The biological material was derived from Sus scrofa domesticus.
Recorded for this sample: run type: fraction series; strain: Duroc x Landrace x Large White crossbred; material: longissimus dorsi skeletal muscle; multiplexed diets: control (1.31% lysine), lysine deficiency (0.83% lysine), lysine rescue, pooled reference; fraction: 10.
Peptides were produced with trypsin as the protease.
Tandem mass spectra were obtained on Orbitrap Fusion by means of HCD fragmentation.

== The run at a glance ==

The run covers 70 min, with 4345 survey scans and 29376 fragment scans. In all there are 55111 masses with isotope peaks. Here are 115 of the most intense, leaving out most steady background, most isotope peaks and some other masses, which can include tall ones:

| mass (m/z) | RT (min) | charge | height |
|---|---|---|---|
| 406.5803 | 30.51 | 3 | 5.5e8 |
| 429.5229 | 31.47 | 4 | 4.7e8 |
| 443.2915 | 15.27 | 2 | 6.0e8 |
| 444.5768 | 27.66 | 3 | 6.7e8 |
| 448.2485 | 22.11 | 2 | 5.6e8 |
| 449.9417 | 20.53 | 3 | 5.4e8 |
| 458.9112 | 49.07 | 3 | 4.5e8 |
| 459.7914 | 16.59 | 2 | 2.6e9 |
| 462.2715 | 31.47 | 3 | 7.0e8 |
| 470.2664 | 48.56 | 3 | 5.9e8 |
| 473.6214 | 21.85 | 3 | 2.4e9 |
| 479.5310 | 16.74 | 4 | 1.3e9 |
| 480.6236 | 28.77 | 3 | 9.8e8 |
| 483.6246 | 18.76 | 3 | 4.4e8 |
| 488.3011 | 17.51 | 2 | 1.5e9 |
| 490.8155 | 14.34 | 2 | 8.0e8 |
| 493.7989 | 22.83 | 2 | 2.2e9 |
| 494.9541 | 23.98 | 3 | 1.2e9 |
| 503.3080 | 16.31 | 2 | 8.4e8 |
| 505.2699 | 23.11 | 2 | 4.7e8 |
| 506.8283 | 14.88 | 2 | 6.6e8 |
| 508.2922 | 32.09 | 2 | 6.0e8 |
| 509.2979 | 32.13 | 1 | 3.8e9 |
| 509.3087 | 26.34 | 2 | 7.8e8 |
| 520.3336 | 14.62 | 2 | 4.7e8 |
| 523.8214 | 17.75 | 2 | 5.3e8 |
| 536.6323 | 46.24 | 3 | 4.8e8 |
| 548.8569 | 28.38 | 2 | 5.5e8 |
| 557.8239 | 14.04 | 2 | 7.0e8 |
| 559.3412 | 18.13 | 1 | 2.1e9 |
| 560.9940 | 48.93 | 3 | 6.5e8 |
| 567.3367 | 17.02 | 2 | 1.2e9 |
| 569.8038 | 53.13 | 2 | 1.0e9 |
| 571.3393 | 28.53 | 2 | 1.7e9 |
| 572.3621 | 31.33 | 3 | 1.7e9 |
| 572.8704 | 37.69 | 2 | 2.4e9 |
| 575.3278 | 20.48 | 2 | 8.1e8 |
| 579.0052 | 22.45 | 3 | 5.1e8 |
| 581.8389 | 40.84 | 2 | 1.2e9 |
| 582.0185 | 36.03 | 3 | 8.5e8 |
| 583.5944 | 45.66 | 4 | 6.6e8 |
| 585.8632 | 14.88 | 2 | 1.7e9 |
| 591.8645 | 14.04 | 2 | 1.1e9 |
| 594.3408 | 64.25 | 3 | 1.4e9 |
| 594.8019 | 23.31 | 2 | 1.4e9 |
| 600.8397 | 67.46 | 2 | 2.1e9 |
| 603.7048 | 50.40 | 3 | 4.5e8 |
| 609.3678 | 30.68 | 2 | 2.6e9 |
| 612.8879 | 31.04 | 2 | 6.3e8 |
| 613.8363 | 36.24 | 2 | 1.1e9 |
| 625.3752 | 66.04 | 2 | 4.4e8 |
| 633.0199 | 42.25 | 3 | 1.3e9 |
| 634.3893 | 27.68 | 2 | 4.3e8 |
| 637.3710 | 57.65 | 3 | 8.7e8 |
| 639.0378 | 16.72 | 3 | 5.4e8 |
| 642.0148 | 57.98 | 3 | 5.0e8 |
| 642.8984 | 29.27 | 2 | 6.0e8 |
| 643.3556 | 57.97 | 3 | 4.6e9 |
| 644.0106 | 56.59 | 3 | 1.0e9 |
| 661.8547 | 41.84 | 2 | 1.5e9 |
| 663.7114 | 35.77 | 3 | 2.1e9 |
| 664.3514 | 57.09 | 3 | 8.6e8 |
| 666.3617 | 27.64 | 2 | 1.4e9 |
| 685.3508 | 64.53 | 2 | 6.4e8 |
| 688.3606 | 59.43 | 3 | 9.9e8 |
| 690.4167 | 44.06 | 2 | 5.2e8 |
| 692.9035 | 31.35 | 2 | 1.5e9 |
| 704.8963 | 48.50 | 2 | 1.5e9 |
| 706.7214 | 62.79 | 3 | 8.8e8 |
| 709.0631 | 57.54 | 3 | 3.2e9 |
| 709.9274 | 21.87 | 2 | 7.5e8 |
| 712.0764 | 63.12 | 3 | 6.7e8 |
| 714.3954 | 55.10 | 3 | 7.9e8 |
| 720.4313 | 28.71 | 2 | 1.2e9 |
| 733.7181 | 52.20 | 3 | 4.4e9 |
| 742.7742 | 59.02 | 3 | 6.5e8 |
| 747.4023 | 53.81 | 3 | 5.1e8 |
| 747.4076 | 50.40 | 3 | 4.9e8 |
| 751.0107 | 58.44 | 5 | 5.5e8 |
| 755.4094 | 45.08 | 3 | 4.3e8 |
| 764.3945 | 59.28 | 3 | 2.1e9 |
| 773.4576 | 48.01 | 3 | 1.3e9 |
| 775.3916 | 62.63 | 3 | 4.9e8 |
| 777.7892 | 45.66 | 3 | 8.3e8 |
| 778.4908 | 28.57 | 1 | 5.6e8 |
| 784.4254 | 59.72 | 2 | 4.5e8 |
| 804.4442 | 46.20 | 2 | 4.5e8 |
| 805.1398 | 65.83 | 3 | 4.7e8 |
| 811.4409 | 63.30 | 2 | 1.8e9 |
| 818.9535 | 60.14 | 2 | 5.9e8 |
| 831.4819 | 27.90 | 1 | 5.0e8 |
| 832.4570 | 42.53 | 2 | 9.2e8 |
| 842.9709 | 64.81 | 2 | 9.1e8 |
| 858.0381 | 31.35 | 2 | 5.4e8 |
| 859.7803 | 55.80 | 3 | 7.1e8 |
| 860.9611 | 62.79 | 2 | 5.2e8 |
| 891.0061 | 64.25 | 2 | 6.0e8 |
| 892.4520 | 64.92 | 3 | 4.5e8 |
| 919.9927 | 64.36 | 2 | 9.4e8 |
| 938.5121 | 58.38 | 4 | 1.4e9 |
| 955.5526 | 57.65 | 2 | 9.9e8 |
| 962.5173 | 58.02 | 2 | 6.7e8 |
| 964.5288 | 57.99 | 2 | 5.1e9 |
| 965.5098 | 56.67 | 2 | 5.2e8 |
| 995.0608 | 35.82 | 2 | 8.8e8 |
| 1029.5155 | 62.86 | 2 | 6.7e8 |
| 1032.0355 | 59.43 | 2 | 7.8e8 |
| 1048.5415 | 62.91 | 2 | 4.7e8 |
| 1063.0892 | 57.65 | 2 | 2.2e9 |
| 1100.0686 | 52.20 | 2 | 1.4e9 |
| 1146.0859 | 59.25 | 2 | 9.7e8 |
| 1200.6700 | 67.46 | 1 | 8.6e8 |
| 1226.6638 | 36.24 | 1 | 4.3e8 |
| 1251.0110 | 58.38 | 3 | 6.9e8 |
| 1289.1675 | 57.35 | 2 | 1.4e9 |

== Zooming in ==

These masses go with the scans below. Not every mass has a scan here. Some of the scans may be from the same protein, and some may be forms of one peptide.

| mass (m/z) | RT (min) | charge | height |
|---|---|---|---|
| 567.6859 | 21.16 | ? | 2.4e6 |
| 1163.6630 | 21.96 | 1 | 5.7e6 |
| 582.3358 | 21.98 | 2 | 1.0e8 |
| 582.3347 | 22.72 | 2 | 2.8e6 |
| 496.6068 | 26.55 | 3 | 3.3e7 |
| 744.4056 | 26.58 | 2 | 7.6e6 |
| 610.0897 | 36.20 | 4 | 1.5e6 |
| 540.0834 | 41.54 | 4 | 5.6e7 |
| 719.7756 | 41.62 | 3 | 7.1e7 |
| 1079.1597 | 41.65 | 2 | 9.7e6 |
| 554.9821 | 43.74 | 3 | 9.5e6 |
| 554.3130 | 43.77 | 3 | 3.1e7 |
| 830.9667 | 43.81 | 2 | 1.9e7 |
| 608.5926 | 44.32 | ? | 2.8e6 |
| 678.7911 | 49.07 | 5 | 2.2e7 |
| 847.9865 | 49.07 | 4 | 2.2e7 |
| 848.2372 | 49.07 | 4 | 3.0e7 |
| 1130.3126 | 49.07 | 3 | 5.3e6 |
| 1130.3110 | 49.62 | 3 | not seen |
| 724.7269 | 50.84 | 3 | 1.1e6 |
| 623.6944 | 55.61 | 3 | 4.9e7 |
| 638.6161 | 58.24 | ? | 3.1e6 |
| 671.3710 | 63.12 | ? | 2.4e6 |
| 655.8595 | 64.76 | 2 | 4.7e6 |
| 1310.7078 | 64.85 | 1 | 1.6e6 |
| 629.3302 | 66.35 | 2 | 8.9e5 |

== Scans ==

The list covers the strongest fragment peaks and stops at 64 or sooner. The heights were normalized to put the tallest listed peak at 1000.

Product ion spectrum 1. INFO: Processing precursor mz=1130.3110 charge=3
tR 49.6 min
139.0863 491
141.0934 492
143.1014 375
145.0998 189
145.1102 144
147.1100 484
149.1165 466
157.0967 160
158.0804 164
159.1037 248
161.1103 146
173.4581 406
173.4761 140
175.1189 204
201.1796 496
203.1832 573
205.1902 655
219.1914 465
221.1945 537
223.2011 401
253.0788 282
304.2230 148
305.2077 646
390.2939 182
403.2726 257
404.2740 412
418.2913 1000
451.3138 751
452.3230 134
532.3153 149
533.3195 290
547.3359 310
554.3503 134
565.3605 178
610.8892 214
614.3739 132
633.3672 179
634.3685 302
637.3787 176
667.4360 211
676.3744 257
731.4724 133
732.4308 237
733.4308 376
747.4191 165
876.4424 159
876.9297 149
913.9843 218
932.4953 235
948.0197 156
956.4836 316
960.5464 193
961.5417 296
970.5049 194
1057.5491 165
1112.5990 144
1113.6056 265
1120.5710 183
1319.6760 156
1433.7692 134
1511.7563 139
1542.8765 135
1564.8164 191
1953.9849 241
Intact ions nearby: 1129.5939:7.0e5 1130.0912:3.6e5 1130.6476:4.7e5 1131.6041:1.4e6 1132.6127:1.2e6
ID: (itraq8)-LK(itraq8)GEALLQTPEC(cam)EIK(itraq8)EEGK(itraq8)
Assignment confidence: 90%
Other contenders: n/a
Protein: Titin (A0A480SN35)
Assignments: intact tag 305.2077, a1 390.2939, b1 418.2913, y1 451.3138, b5²⁺ 554.3503, b6²⁺ 610.8892, y3 637.3787, b7²⁺ 667.4360, b8²⁺ 731.4724, y10²⁺ 913.9843

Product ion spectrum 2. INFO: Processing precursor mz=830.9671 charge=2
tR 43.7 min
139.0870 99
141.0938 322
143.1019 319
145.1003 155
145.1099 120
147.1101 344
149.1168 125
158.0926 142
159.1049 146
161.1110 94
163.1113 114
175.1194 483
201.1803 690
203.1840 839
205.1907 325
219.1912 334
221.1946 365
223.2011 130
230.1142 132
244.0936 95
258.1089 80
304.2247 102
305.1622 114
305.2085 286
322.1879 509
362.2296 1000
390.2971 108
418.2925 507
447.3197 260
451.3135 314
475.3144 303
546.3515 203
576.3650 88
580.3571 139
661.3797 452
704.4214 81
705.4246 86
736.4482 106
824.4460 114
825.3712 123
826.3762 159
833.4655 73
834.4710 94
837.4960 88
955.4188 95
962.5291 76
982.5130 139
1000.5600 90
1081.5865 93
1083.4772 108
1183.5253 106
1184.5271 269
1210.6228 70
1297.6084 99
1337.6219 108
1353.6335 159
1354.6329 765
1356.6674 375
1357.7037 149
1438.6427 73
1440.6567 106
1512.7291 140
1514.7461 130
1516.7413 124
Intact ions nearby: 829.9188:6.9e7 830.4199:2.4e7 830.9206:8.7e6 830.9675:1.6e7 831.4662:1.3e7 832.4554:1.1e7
ID: (itraq8)-LQDYTGVEK(itraq8)
Assignment confidence: 99%
Other contenders: n/a
Protein: Titin (A0A480SN35)
Assignments: a1 390.2971, b1 418.2925, y1 451.3135, b2 546.3515, y2 580.3571, b3 661.3797, y4 736.4482, b4 824.4460, y5 837.4960, b6 982.5130, y6 1000.5600, b7 1081.5865, b8 1210.6228

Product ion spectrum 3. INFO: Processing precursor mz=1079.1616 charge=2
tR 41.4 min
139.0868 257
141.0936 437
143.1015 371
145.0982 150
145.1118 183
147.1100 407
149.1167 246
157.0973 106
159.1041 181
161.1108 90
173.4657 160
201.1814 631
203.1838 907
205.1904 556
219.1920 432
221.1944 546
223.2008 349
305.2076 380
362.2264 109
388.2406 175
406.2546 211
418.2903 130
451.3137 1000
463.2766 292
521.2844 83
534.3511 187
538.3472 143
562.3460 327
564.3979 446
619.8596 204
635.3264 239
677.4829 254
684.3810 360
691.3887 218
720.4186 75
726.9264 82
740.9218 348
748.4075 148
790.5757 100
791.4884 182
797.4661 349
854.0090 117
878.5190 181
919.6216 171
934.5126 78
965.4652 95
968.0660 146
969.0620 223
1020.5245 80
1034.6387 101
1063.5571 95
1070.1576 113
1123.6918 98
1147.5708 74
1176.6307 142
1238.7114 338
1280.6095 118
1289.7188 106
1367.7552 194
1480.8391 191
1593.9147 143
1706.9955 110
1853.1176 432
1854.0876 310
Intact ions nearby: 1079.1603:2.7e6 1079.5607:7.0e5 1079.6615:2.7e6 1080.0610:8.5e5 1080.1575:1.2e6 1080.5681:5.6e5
ID: (itraq8)-TGVEK(itraq8)DEIILK(itraq8)
Assignment confidence: 99%
Other contenders: n/a
Protein: Titin (A0A480SN35)
Assignments: b1 406.2546, y1 451.3137, b2 463.2766, a3 534.3511, b3 562.3460, y2 564.3979, b6²⁺ 619.8596, y3 677.4829, b7²⁺ 684.3810, b4 691.3887, b8²⁺ 740.9218, y4 790.5757, b9²⁺ 797.4661, b10²⁺ 854.0090, y6 1034.6387, precursor-H2O²⁺ 1070.1576, b5 1123.6918, b6 1238.7114, b7 1367.7552, b8 1480.8391, b9 1593.9147, b10 1706.9955

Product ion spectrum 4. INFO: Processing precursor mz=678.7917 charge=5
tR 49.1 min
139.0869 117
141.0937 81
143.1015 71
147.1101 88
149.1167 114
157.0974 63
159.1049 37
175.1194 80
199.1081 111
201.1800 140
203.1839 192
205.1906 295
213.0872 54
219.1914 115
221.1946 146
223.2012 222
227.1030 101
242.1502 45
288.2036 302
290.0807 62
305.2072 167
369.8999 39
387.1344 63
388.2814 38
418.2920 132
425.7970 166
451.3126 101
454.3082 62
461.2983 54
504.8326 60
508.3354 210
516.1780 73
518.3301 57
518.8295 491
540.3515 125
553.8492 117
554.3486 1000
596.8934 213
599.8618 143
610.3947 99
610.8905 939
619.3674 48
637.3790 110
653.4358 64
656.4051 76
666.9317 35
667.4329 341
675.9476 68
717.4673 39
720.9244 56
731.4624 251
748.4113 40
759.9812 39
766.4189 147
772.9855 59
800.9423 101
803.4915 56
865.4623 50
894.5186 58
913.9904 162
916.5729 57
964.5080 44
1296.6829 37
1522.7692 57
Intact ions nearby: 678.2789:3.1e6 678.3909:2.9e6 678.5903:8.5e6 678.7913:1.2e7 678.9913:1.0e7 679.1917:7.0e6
ID: (itraq8)-LK(itraq8)GEALLQTPEC(cam)EIK(itraq8)EEGK(itraq8) via the M+1 peak
Assignment confidence: 99%
Other contenders: n/a
Protein: Titin (A0A480SN35)
Assignments: internal-TP 199.1081, internal-PE 227.1030, internal-LQ 242.1502, internal-EC(cam) 290.0807, b1 418.2920, b2²⁺ 425.7970, y1 451.3126, b3²⁺ 454.3082, y2 508.3354, b4²⁺ 518.8295, b5²⁺ 554.3486, y5²⁺ 599.8618, b6²⁺ 610.8905, y3-H2O 619.3674, y3 637.3790, y6²⁺ 656.4051, b7²⁺ 667.4329, y7²⁺ 720.9244, b8²⁺ 731.4624, y4-H2O 748.4113, y4 766.4189, b9-H2O²⁺ 772.9855, y8²⁺ 800.9423, y9²⁺ 865.4623, y10²⁺ 913.9904, y11²⁺ 964.5080

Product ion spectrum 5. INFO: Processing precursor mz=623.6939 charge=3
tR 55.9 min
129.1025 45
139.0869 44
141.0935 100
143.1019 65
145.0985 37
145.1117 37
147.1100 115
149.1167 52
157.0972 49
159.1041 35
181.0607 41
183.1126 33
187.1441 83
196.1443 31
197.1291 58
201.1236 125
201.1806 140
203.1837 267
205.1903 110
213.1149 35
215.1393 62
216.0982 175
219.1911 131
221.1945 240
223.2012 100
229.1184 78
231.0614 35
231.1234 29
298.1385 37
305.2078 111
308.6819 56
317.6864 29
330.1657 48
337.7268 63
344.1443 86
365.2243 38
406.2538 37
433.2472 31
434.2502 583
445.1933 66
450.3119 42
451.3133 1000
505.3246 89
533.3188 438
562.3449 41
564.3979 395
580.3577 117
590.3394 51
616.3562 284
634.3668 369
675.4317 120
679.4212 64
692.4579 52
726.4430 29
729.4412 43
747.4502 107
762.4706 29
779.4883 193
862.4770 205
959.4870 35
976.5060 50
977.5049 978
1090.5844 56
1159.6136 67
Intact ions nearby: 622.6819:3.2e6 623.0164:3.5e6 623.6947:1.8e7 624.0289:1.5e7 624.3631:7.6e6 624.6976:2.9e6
ID: (itraq8)-EVTLDDISQIK(itraq8)
Assignment confidence: 99%
Other contenders: n/a
Protein: Titin (A0A480SN35)
Assignments: internal-VT-H2O 183.1126, internal-TL-CO 187.1441, internal-TL-H2O 197.1291, internal-VT 201.1236, internal-TL 215.1393, internal-SQ 216.0982, internal-LD 229.1184, internal-DD 231.0614, intact tag 305.2078, internal-TLD 330.1657, internal-LDD 344.1443, a1 406.2538, b1 434.2502, internal-TLDD 445.1933, y1 451.3133, a2 505.3246, b2 533.3188, y2 564.3979, b3-H2O 616.3562, b3 634.3668, y3-NH3 675.4317, y3 692.4579, b4-H2O 729.4412, b4 747.4502, y4 779.4883, b5 862.4770, b6-H2O 959.4870, b6 977.5049, b7 1090.5844, b8-H2O 1159.6136

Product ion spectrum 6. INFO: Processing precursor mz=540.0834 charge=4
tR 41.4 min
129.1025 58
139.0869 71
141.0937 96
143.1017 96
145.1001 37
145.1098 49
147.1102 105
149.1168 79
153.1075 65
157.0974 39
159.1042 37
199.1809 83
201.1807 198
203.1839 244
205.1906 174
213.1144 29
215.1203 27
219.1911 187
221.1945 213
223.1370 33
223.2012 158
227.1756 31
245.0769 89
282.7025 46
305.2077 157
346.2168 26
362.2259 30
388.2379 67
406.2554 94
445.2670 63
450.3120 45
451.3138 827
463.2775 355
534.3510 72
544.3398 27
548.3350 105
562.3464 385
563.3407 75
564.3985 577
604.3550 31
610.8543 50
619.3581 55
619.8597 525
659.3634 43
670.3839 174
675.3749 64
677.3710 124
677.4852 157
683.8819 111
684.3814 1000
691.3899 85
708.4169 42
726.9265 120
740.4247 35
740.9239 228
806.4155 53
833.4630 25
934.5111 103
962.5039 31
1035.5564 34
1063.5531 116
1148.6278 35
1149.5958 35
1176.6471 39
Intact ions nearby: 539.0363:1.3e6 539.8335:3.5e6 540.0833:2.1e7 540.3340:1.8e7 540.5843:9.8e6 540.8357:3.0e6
The same neutral mass as scan 3, in a different charge state and at about the same time. Shared peaks include scan 3's b3, b4, b6²⁺, b7²⁺, b8²⁺, y1, y2 and y3.
ID: (itraq8)-TGVEK(itraq8)DEIILK(itraq8)
Assignment confidence: 99%
Other contenders: n/a
Protein: Titin (A0A480SN35)
Assignments: internal-GV-CO 129.1025, internal-GV 157.0974, internal-II-CO 199.1809, internal-II 227.1756, internal-DE 245.0769, y2²⁺ 282.7025, b1 406.2554, b2-H2O 445.2670, y1 451.3138, b2 463.2775, a3 534.3510, b3-H2O 544.3398, internal-K(itraq8)D 548.3350, b3 562.3464, y2 564.3985, b6-H2O²⁺ 610.8543, b6²⁺ 619.8597, internal-EK(itraq8)D-H2O 659.3634, b7-H2O²⁺ 675.3749, internal-EK(itraq8)D 677.3710, y3 677.4852, b7²⁺ 684.3814, b4 691.3899, b8²⁺ 740.9239, internal-EK(itraq8)DE 806.4155

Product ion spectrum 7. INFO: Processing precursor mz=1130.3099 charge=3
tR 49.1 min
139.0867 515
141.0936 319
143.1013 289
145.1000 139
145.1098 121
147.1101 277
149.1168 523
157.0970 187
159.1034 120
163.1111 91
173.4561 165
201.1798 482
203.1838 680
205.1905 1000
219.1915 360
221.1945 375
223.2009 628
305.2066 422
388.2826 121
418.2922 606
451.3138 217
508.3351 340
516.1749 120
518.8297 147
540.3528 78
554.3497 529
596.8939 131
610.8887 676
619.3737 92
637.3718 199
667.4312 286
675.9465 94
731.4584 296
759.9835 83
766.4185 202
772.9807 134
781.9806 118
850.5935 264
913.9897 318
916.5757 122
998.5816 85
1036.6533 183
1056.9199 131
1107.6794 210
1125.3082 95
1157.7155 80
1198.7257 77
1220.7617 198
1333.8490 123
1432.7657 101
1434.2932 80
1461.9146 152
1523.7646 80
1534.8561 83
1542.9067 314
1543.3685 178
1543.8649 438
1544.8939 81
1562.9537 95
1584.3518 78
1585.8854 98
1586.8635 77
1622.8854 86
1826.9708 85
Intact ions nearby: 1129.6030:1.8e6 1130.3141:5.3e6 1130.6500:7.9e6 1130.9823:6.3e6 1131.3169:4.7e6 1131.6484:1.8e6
Same precursor as scan 1. Recurring here: scan 1's b1, b5²⁺, b6²⁺, b7²⁺, b8²⁺, y1, y3 and y10²⁺.
ID: (itraq8)-LK(itraq8)GEALLQTPEC(cam)EIK(itraq8)EEGK(itraq8)
Assignment confidence: 99%
Other contenders: n/a
Protein: Titin (A0A480SN35)
Assignments: b1 418.2922, y1 451.3138, y2 508.3351, internal-PEC(cam)E 516.1749, b4²⁺ 518.8297, b5²⁺ 554.3497, b6²⁺ 610.8887, y3-H2O 619.3737, y3 637.3718, b7²⁺ 667.4312, b8²⁺ 731.4584, y4 766.4185, b9-H2O²⁺ 772.9807, b9²⁺ 781.9806, b2 850.5935, y10²⁺ 913.9897, b4 1036.6533, b5 1107.6794, y5 1198.7257, b6 1220.7617, b7 1333.8490, b17-NH3²⁺ 1432.7657, b8 1461.9146, b9 1562.9537, y10 1826.9708

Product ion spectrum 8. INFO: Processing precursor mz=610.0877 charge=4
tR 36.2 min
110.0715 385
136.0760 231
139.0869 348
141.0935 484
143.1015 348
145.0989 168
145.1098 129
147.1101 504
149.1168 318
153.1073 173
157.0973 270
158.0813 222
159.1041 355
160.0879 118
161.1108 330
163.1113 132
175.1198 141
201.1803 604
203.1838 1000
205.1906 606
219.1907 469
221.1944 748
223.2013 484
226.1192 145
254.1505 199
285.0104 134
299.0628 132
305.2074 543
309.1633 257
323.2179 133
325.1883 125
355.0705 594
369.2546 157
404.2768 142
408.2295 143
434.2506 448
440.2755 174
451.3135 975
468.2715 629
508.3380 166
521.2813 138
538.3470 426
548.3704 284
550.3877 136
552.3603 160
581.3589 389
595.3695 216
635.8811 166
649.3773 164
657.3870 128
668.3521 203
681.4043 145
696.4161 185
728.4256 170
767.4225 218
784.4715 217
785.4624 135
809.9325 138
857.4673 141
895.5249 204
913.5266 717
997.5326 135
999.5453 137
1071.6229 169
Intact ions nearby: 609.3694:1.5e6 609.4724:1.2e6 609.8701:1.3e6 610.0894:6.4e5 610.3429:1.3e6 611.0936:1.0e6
ID: (itraq8)-YIFEAEDK(itraq8)HTSGK(itraq8)
Assignment confidence: 99%
Other contenders: n/a
Protein: Titin (A0A480SN35)
Assignments: imm H 110.0715, imm Y 136.0760, a1 440.2755, y1 451.3135, b1 468.2715, y2 508.3380, b2 581.3589, y3 595.3695, y4 696.4161, b3 728.4256, b4 857.4673

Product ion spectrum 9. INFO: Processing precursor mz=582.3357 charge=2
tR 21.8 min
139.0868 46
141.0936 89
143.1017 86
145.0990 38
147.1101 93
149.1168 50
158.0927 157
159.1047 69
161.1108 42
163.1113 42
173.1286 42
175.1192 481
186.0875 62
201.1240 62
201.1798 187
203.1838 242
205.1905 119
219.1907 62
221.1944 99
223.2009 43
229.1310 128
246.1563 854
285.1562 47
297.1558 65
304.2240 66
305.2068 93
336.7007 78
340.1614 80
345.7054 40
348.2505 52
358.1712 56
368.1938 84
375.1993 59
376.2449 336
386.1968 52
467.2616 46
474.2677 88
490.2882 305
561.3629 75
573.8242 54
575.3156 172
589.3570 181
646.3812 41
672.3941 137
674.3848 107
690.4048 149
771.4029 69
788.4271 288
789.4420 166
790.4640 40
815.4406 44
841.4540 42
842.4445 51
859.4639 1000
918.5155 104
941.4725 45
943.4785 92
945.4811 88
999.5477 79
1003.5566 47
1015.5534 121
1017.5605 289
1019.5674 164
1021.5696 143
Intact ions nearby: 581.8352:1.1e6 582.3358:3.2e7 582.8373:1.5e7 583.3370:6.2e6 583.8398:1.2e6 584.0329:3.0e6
ID: (itraq8)-ANVTVEAR
Assignment confidence: 99%
Other contenders: n/a
Protein: Titin (A0A480SN35)
Assignments: y1-NH3 158.0927, internal-VT-CO 173.1286, y1 175.1192, internal-VT 201.1240, y2-NH3 229.1310, y2 246.1563, y3-NH3 358.1712, y3 375.1993, y4 474.2677, b2 490.2882, a3 561.3629, precursor-NH3²⁺ 573.8242, y5 575.3156, b3 589.3570, b4-H2O 672.3941, y6 674.3848, b4 690.4048, y7-NH3 771.4029, y7 788.4271, b6 918.5155

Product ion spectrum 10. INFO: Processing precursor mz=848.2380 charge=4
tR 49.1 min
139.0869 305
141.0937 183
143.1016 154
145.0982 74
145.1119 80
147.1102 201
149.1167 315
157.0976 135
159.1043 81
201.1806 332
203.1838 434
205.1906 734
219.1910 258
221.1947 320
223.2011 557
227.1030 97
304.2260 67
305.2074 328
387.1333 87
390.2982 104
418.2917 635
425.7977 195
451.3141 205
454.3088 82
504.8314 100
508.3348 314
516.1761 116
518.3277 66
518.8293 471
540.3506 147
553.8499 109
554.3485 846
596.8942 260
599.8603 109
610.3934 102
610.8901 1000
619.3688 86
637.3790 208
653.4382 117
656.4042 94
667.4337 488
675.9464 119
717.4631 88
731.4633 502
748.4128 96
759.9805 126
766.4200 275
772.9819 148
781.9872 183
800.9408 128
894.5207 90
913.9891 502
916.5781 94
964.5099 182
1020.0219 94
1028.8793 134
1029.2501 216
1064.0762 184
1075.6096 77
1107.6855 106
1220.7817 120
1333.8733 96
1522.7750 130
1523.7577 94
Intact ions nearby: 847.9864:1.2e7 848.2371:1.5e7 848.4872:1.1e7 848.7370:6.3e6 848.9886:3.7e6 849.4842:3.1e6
ID: (itraq8)-LK(itraq8)GEALLQTPEC(cam)EIK(itraq8)EEGK(itraq8) via the M+1 peak
Assignment confidence: 99%
Other contenders: n/a
Protein: Titin (A0A480SN35)
Assignments: internal-PE 227.1030, internal-PEC(cam) 387.1333, a1 390.2982, b1 418.2917, b2²⁺ 425.7977, y1 451.3141, b3²⁺ 454.3088, y2 508.3348, internal-PEC(cam)E 516.1761, b4²⁺ 518.8293, b5²⁺ 554.3485, y5²⁺ 599.8603, b6²⁺ 610.8901, y3-H2O 619.3688, y3 637.3790, y6²⁺ 656.4042, b7²⁺ 667.4337, b8²⁺ 731.4633, y4-H2O 748.4128, y4 766.4200, b9-H2O²⁺ 772.9819, b9²⁺ 781.9872, y8²⁺ 800.9408, y10²⁺ 913.9891, y11²⁺ 964.5099, y12-NH3²⁺ 1020.0219, b5 1107.6855, b6 1220.7817, b7 1333.8733

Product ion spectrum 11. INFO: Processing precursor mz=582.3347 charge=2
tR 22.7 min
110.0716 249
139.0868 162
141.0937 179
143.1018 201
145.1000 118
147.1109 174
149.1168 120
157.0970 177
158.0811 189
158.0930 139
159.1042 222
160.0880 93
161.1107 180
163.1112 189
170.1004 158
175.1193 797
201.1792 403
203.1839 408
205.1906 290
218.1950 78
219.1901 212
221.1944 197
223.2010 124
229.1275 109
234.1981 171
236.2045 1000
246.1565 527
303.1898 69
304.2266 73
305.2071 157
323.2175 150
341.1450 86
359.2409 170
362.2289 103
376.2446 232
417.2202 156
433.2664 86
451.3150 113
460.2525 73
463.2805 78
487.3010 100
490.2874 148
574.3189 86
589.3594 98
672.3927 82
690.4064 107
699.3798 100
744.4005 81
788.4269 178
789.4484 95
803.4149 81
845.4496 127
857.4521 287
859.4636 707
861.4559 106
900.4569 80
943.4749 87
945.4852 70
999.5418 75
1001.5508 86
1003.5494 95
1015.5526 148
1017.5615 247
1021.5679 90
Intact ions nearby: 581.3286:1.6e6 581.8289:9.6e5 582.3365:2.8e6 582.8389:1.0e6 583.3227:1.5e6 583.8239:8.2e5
Same precursor as scan 9. Shared peaks include scan 9's b2, b3, b4, y1, y2 and y7.
ID: (itraq8)-ANVTVEAR
Assignment confidence: 99%
Other contenders: n/a
Protein: Titin (A0A480SN35)
Assignments: y1-NH3 158.0930, y1 175.1193, y2-NH3 229.1275, y2 246.1565, b1 376.2446, b2 490.2874, b3 589.3594, b4-H2O 672.3927, b4 690.4064, y7 788.4269

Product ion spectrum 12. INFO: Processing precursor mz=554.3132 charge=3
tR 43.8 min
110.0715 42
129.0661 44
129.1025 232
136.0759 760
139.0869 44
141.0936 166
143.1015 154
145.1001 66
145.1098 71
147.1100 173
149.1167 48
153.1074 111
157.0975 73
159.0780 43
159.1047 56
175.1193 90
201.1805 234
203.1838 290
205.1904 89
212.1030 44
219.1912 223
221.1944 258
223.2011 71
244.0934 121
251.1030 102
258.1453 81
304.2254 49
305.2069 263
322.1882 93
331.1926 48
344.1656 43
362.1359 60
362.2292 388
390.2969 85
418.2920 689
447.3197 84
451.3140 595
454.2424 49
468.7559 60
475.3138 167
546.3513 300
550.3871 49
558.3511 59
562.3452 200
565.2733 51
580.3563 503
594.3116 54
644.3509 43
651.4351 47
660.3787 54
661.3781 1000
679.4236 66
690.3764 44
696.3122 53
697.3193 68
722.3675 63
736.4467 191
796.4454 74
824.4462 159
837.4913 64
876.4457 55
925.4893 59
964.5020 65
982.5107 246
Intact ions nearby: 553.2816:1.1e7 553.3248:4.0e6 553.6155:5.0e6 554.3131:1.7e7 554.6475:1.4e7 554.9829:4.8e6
The same neutral mass as scan 2, at another charge and at about the same time. The peaks in common include scan 2's b2, b3, b4, b6, y1, y2, y4 and y5.
ID: (itraq8)-LQDYTGVEK(itraq8)
Assignment confidence: 99%
Other contenders: n/a
Protein: Titin (A0A480SN35)
Assignments: internal-GV-CO 129.1025, imm Y 136.0759, internal-GV 157.0975, internal-QD 244.0934, internal-TGV 258.1453, a1 390.2969, b1 418.2920, y1 451.3140, b2 546.3513, y2-H2O 562.3452, y2 580.3563, b3-NH3 644.3509, b3 661.3781, y3 679.4236, y4 736.4467, a4 796.4454, b4 824.4462, y5 837.4913, b5 925.4893, b6-H2O 964.5020, b6 982.5107

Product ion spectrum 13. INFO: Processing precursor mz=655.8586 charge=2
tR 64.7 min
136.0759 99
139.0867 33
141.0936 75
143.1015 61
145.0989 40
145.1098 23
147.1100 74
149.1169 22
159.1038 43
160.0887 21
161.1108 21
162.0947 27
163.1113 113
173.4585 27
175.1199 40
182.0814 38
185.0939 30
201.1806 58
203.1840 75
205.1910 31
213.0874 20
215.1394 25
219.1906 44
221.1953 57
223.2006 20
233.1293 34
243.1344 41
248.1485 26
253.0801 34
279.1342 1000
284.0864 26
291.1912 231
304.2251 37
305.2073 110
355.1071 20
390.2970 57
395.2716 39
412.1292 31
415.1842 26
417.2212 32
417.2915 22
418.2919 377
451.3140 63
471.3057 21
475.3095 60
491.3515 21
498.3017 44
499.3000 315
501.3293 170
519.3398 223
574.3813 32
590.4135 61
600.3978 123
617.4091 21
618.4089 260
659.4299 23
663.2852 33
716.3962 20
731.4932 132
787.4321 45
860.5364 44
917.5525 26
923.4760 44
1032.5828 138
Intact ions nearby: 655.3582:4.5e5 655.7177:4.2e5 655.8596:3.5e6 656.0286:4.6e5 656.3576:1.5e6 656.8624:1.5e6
ID: (itraq8)-LTVLEGDPY
Assignment confidence: 99%
Other contenders: n/a
Protein: Titin (A0A480SN35)
Assignments: imm Y 136.0759, y1 182.0814, internal-DP 213.0874, internal-LE-CO 215.1394, internal-LE 243.1344, y2 279.1342, a1 390.2970, b1 418.2919, a2 491.3515, b2-H2O 501.3293, b2 519.3398, a3 590.4135, b3-H2O 600.3978, b3 618.4089, b4 731.4932, b5 860.5364, b6 917.5525, b7 1032.5828

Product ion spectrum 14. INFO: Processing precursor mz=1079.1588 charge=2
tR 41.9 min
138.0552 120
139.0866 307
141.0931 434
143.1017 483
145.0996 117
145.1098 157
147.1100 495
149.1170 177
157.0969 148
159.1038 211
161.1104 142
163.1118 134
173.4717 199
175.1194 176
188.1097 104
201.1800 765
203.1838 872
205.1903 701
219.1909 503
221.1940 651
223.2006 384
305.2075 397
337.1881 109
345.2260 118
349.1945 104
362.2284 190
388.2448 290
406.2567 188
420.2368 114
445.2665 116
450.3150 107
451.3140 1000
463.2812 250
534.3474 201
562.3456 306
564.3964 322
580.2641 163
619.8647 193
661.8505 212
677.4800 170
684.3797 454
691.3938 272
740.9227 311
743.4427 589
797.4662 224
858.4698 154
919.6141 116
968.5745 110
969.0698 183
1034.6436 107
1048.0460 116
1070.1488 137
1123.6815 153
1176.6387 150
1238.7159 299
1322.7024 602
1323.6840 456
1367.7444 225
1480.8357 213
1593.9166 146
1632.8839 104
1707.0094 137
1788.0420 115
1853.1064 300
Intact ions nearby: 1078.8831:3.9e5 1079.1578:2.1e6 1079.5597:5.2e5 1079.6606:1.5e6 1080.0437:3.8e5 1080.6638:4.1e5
The same neutral mass as scan 6, in a different charge state and at about the same time. Shared peaks include that scan's b3, b4, b6²⁺, b7²⁺, b8²⁺, y1, y2 and y3.
ID: (itraq8)-TGVEK(itraq8)DEIILK(itraq8)
Assignment confidence: 99%
Other contenders: n/a
Protein: Titin (A0A480SN35)
Assignments: b1 406.2567, b2-H2O 445.2665, y1 451.3140, b2 463.2812, a3 534.3474, b3 562.3456, y2 564.3964, b6²⁺ 619.8647, y3 677.4800, b7²⁺ 684.3797, b4 691.3938, b8²⁺ 740.9227, b9²⁺ 797.4662, y5 919.6141, y6 1034.6436, precursor-H2O²⁺ 1070.1488, b5 1123.6815, b6 1238.7159, b7 1367.7444, b8 1480.8357, b9 1593.9166, b10 1707.0094

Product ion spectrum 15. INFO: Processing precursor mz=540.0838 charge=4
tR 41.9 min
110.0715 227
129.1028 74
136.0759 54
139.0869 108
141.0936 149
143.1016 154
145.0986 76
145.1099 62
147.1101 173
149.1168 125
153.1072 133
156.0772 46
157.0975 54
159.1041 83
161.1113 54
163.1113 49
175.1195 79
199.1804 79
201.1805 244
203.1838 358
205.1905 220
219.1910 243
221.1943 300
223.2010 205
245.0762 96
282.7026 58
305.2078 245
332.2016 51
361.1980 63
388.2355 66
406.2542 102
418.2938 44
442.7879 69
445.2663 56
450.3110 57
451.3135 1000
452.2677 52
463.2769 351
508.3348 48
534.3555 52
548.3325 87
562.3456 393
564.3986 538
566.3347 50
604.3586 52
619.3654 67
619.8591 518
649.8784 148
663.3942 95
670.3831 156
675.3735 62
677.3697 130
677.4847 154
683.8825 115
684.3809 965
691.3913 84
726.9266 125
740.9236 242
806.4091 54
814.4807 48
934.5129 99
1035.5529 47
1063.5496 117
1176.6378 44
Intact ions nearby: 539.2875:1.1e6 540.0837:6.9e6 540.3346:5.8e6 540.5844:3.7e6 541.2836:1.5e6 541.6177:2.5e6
The same precursor as scan 6. Shared peaks include that scan's b4, b6²⁺, b7²⁺, b8²⁺, y1, y2, y2²⁺ and y3.
ID: (itraq8)-TGVEK(itraq8)DEIILK(itraq8)
Assignment confidence: 99%
Other contenders: n/a
Protein: Titin (A0A480SN35)
Assignments: internal-GV-CO 129.1028, internal-GV 157.0975, internal-DE 245.0762, y2²⁺ 282.7026, intact tag 305.2078, b1 406.2542, b2-H2O 445.2663, y1 451.3135, b2 463.2769, a3 534.3555, internal-K(itraq8)D 548.3325, b3 562.3456, y2 564.3986, b6²⁺ 619.8591, a4 663.3942, b7-H2O²⁺ 675.3735, internal-EK(itraq8)D 677.3697, y3 677.4847, b7²⁺ 684.3809, b4 691.3913, b8²⁺ 740.9236, internal-EK(itraq8)DE 806.4091

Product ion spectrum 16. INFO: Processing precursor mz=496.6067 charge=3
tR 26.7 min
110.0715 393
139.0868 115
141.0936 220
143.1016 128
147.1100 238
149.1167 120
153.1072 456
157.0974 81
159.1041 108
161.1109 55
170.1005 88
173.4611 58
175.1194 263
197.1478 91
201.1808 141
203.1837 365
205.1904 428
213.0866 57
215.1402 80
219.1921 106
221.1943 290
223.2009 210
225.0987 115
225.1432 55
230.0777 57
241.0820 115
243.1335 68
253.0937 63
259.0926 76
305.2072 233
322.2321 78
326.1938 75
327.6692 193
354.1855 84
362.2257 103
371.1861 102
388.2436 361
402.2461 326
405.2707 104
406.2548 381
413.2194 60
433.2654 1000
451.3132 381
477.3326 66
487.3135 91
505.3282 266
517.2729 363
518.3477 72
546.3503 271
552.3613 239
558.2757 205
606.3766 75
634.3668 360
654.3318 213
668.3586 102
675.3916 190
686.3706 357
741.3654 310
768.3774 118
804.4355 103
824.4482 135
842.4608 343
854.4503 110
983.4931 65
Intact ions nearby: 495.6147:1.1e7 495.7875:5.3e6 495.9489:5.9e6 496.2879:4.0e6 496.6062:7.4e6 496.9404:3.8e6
ID: (itraq8)-TVELSHDNIR
Assignment confidence: 99%
Other contenders: n/a
Protein: Titin (A0A480SN35)
Assignments: imm H 110.0715, y1 175.1194, y5²⁺ 327.6692, y6²⁺ 371.1861, y3 402.2461, a2 477.3326, b2-H2O 487.3135, b2 505.3282, y4 517.2729, a3 606.3766, b3 634.3668, y5 654.3318, y6 741.3654, y7 854.4503, y8 983.4931

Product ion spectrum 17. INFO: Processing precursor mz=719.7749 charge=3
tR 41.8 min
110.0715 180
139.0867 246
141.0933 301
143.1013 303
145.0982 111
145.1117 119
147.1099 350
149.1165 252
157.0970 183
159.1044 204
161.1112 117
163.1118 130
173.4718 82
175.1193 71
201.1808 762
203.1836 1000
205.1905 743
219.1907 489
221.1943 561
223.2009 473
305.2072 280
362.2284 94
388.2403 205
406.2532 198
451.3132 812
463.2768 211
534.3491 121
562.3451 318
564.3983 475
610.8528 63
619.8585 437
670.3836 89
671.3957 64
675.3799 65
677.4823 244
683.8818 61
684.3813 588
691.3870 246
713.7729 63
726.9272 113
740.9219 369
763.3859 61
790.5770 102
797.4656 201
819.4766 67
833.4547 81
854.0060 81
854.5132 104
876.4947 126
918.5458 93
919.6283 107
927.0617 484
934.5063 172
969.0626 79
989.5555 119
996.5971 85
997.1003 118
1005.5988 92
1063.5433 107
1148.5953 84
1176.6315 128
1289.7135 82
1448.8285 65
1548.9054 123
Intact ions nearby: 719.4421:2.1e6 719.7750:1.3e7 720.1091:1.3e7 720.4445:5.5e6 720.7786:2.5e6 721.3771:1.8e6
The same neutral mass as scan 14, at another charge and at about the same time. Recurring here: that scan's b4, b6²⁺, b7²⁺, b8²⁺, b9²⁺, y1, y2 and y3.
ID: (itraq8)-TGVEK(itraq8)DEIILK(itraq8)
Assignment confidence: 99%
Other contenders: n/a
Protein: Titin (A0A480SN35)
Assignments: b1 406.2532, y1 451.3132, b2 463.2768, a3 534.3491, b3 562.3451, y2 564.3983, b6-H2O²⁺ 610.8528, b6²⁺ 619.8585, b7-H2O²⁺ 675.3799, y3 677.4823, b7²⁺ 684.3813, b4 691.3870, precursor-H2O³⁺ 713.7729, b8²⁺ 740.9219, b9²⁺ 797.4656, b10²⁺ 854.0060, b10²⁺ 13C 854.5132

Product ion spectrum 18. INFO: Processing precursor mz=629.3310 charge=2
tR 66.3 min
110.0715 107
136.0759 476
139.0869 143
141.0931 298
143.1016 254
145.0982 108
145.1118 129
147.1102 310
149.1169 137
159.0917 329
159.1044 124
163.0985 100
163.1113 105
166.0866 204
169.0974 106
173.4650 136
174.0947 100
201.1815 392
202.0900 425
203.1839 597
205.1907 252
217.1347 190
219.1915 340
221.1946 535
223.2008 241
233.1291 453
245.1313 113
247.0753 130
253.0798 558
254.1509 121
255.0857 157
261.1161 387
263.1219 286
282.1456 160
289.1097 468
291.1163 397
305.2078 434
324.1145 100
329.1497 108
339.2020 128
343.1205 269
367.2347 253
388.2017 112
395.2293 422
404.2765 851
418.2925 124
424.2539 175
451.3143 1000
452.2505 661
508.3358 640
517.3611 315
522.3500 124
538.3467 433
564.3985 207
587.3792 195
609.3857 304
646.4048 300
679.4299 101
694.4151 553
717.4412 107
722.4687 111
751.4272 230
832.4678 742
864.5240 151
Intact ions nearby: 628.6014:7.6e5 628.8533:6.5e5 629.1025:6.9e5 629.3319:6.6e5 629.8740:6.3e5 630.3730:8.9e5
ID: (itraq8)-VLEADPYF
Assignment confidence: 99%
Other contenders: n/a
Protein: Titin (A0A480SN35)
Assignments: imm Y 136.0759, y1 166.0866, y2 329.1497, b1 404.2765, b2 517.3611, b3 646.4048, b4 717.4412, b5 832.4678

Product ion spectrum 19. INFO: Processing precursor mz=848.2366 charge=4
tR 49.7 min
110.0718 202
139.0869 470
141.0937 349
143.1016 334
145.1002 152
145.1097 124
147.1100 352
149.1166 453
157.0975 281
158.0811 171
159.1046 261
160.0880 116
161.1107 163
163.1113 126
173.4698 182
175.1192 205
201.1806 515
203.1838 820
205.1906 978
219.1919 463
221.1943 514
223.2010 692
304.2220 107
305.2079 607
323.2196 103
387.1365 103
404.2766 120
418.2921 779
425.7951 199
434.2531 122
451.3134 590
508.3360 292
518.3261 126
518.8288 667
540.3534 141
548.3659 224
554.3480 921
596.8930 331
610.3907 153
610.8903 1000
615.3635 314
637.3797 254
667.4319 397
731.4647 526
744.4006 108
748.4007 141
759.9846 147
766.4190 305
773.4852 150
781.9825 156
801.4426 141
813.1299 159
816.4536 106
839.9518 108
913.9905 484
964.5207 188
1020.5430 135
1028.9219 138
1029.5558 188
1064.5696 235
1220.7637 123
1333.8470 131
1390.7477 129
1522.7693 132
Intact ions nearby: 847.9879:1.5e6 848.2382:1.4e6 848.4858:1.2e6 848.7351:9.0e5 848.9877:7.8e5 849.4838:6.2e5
ID: (itraq8)-LK(itraq8)GEALLQTPEC(cam)EIK(itraq8)EEGK(itraq8) via the M+1 peak
Assignment confidence: 99%
Other contenders: n/a
Protein: Titin (A0A480SN35)
Assignments: intact tag 305.2079, b1 418.2921, b2²⁺ 425.7951, y1 451.3134, y2 508.3360, b4²⁺ 518.8288, b5²⁺ 554.3480, b6²⁺ 610.8903, y3 637.3797, b7²⁺ 667.4319, b8²⁺ 731.4647, y4-H2O 748.4007, y4 766.4190, b9²⁺ 781.9825, y10²⁺ 913.9905, y11²⁺ 964.5207, b6 1220.7637, b7 1333.8470

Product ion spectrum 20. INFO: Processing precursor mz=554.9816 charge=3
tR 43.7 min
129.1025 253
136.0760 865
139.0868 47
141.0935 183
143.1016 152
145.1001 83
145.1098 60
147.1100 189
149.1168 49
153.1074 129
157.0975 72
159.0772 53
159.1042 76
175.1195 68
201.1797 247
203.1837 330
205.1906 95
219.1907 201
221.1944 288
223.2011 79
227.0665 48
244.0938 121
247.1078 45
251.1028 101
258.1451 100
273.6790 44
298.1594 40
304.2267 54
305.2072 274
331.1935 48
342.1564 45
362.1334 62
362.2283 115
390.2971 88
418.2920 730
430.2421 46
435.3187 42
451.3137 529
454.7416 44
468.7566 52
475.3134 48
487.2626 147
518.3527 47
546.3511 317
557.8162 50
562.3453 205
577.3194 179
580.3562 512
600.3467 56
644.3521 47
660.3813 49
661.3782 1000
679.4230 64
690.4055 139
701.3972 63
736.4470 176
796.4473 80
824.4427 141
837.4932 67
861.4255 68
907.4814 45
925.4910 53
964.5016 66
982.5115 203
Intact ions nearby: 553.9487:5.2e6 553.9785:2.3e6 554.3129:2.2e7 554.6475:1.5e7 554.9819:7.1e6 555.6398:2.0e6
ID: (itraq8)-LQDYTGVEK(itraq8) via the M+2 peak
Assignment confidence: 99%
Other contenders: n/a
Protein: Titin (A0A480SN35)
Assignments: internal-GV-CO 129.1025, imm Y 136.0760, internal-GV 157.0975, internal-TG 159.0772, internal-TGV 258.1451, a1 390.2971, b1 418.2920, y1 451.3137, a2 518.3527, b2 546.3511, y2-H2O 562.3453, y2 580.3562, b3-NH3 644.3521, b3 661.3782, y3 679.4230, y4 736.4470, a4 796.4473, b4 824.4427, y5 837.4932, b5-H2O 907.4814, b5 925.4910, b6-H2O 964.5016, b6 982.5115

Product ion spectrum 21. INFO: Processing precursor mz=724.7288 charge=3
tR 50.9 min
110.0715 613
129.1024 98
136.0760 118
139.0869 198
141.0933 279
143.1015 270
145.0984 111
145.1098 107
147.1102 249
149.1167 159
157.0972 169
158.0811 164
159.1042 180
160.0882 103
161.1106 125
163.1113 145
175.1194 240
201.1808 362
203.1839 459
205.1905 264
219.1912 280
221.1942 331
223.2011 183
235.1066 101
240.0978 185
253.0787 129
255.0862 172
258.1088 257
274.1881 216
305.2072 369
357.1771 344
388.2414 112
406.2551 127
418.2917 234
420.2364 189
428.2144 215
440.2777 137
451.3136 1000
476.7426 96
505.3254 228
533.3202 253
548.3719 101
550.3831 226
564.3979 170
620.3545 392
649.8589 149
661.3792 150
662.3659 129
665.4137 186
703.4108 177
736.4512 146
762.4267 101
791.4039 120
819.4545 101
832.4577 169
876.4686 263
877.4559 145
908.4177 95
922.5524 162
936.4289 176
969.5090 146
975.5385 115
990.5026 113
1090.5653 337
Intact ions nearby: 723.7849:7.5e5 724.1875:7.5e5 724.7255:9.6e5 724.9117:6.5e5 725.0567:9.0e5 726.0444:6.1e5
ID: (itraq8)-LDQTGGVDFQAAN(deam)VK(itraq8)
Assignment confidence: 99%
Other contenders: n/a
Protein: Titin (A0A480SN35)
Assignments: internal-AAN(deam) 258.1088, internal-AAN(deam)V 357.1771, b1 418.2917, y1 451.3136, a2 505.3254, b2 533.3202, y2 550.3831, b3 661.3792, y3 665.4137, y4 736.4512, b4 762.4267, b5 819.4545, b6 876.4686, b7 975.5385, b8 1090.5653

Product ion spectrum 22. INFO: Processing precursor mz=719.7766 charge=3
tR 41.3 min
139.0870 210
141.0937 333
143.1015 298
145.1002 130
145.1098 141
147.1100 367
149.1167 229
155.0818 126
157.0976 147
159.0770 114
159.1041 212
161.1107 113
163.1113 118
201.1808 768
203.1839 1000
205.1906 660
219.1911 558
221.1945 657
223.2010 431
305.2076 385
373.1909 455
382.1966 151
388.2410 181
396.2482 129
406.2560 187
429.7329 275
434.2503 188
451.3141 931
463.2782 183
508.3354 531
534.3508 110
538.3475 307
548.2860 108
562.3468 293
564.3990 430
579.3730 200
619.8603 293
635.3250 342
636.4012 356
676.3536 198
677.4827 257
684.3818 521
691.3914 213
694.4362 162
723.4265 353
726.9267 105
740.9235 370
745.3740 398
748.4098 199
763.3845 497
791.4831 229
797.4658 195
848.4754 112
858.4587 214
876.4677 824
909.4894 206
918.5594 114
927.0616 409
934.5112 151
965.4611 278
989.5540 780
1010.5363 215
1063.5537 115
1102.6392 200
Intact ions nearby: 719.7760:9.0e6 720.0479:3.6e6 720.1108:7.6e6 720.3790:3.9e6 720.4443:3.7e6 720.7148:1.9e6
Same neutral mass as scan 3, in a different charge state and at about the same time. Shared peaks include that scan's b4, b6²⁺, b7²⁺, b8²⁺, b9²⁺, y1, y2 and y3.
ID: (itraq8)-TGVEK(itraq8)DEIILK(itraq8)
Assignment confidence: 99%
Other contenders: n/a
Protein: Titin (A0A480SN35)
Assignments: b1 406.2560, y1 451.3141, b2 463.2782, a3 534.3508, b3 562.3468, y2 564.3990, b6²⁺ 619.8603, y3 677.4827, b7²⁺ 684.3818, b4 691.3914, b8²⁺ 740.9235, b9²⁺ 797.4658

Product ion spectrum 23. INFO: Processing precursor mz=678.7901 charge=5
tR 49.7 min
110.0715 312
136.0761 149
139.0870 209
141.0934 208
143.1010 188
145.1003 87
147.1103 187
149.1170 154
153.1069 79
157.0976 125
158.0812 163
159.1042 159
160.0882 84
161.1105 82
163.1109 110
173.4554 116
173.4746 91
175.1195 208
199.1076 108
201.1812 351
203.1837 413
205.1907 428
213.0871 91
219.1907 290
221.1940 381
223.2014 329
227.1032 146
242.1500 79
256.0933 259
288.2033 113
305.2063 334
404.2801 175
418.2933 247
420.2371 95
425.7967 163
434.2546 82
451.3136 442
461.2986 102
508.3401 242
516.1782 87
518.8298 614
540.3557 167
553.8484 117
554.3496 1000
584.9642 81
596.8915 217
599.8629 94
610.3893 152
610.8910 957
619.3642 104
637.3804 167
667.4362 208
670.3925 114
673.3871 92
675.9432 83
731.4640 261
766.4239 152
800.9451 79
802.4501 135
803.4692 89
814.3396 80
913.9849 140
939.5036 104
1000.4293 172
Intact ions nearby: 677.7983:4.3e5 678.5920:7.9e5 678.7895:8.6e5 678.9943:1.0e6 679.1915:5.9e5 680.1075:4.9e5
ID: (itraq8)-LK(itraq8)GEALLQTPEC(cam)EIK(itraq8)EEGK(itraq8) via the M+1 peak
Assignment confidence: 98%
Other contenders: n/a
Protein: Titin (A0A480SN35)
Assignments: b1 418.2933, b2²⁺ 425.7967, y1 451.3136, y2 508.3401, b4²⁺ 518.8298, b5²⁺ 554.3496, y5²⁺ 599.8629, b6²⁺ 610.8910, y3-H2O 619.3642, y3 637.3804, b7²⁺ 667.4362, b8²⁺ 731.4640, y4 766.4239, y8²⁺ 800.9451, y10²⁺ 913.9849

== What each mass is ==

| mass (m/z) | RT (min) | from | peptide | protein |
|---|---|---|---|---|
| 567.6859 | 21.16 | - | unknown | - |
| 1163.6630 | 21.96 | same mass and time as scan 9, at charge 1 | (itraq8)-ANVTVEAR | Titin (A0A480SN35) |
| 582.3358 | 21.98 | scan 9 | (itraq8)-ANVTVEAR | Titin (A0A480SN35) |
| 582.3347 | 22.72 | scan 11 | (itraq8)-ANVTVEAR | Titin (A0A480SN35) |
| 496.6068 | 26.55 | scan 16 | (itraq8)-TVELSHDNIR | Titin (A0A480SN35) |
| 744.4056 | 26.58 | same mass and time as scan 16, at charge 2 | (itraq8)-TVELSHDNIR | Titin (A0A480SN35) |
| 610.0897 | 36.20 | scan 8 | (itraq8)-YIFEAEDK(itraq8)HTSGK(itraq8) | Titin (A0A480SN35) |
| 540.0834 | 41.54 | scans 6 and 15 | (itraq8)-TGVEK(itraq8)DEIILK(itraq8) | Titin (A0A480SN35) |
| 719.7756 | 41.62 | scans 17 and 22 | (itraq8)-TGVEK(itraq8)DEIILK(itraq8) | Titin (A0A480SN35) |
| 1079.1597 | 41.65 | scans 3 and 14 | (itraq8)-TGVEK(itraq8)DEIILK(itraq8) | Titin (A0A480SN35) |
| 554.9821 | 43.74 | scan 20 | (itraq8)-LQDYTGVEK(itraq8) via the M+2 peak | Titin (A0A480SN35) |
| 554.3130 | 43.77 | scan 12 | (itraq8)-LQDYTGVEK(itraq8) | Titin (A0A480SN35) |
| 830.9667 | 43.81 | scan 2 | (itraq8)-LQDYTGVEK(itraq8) | Titin (A0A480SN35) |
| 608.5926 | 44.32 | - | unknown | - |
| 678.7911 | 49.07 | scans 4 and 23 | (itraq8)-LK(itraq8)GEALLQTPEC(cam)EIK(itraq8)EEGK(itraq8) via the M+1 peak | Titin (A0A480SN35) |
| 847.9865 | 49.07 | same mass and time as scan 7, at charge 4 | (itraq8)-LK(itraq8)GEALLQTPEC(cam)EIK(itraq8)EEGK(itraq8) | Titin (A0A480SN35) |
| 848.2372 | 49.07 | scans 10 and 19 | (itraq8)-LK(itraq8)GEALLQTPEC(cam)EIK(itraq8)EEGK(itraq8) via the M+1 peak | Titin (A0A480SN35) |
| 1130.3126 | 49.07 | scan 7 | (itraq8)-LK(itraq8)GEALLQTPEC(cam)EIK(itraq8)EEGK(itraq8) | Titin (A0A480SN35) |
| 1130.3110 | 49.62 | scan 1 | (itraq8)-LK(itraq8)GEALLQTPEC(cam)EIK(itraq8)EEGK(itraq8) | Titin (A0A480SN35) |
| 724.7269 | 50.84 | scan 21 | (itraq8)-LDQTGGVDFQAAN(deam)VK(itraq8) | Titin (A0A480SN35) |
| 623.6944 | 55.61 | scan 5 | (itraq8)-EVTLDDISQIK(itraq8) | Titin (A0A480SN35) |
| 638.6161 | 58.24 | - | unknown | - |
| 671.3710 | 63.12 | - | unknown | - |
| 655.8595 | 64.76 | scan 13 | (itraq8)-LTVLEGDPY | Titin (A0A480SN35) |
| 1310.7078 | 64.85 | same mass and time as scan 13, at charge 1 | (itraq8)-LTVLEGDPY | Titin (A0A480SN35) |
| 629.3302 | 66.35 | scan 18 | (itraq8)-VLEADPYF | Titin (A0A480SN35) |

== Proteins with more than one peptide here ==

- Scans 1, 2, 3, 4, 5, 6, 7, 8, 9, 10, 11, 12, 13, 14, 15, 16, 17, 18, 19, 20, 21, 22 and 23: 10 peptides of Titin (A0A480SN35). These scans cover residues 6409-6419, 6433-6440, 6448-6458, 6517-6524, 6684-6696, 6724-6733, 6786-6794, 6799-6807, 6916-6934 and 6945-6959 of its 28113 residues.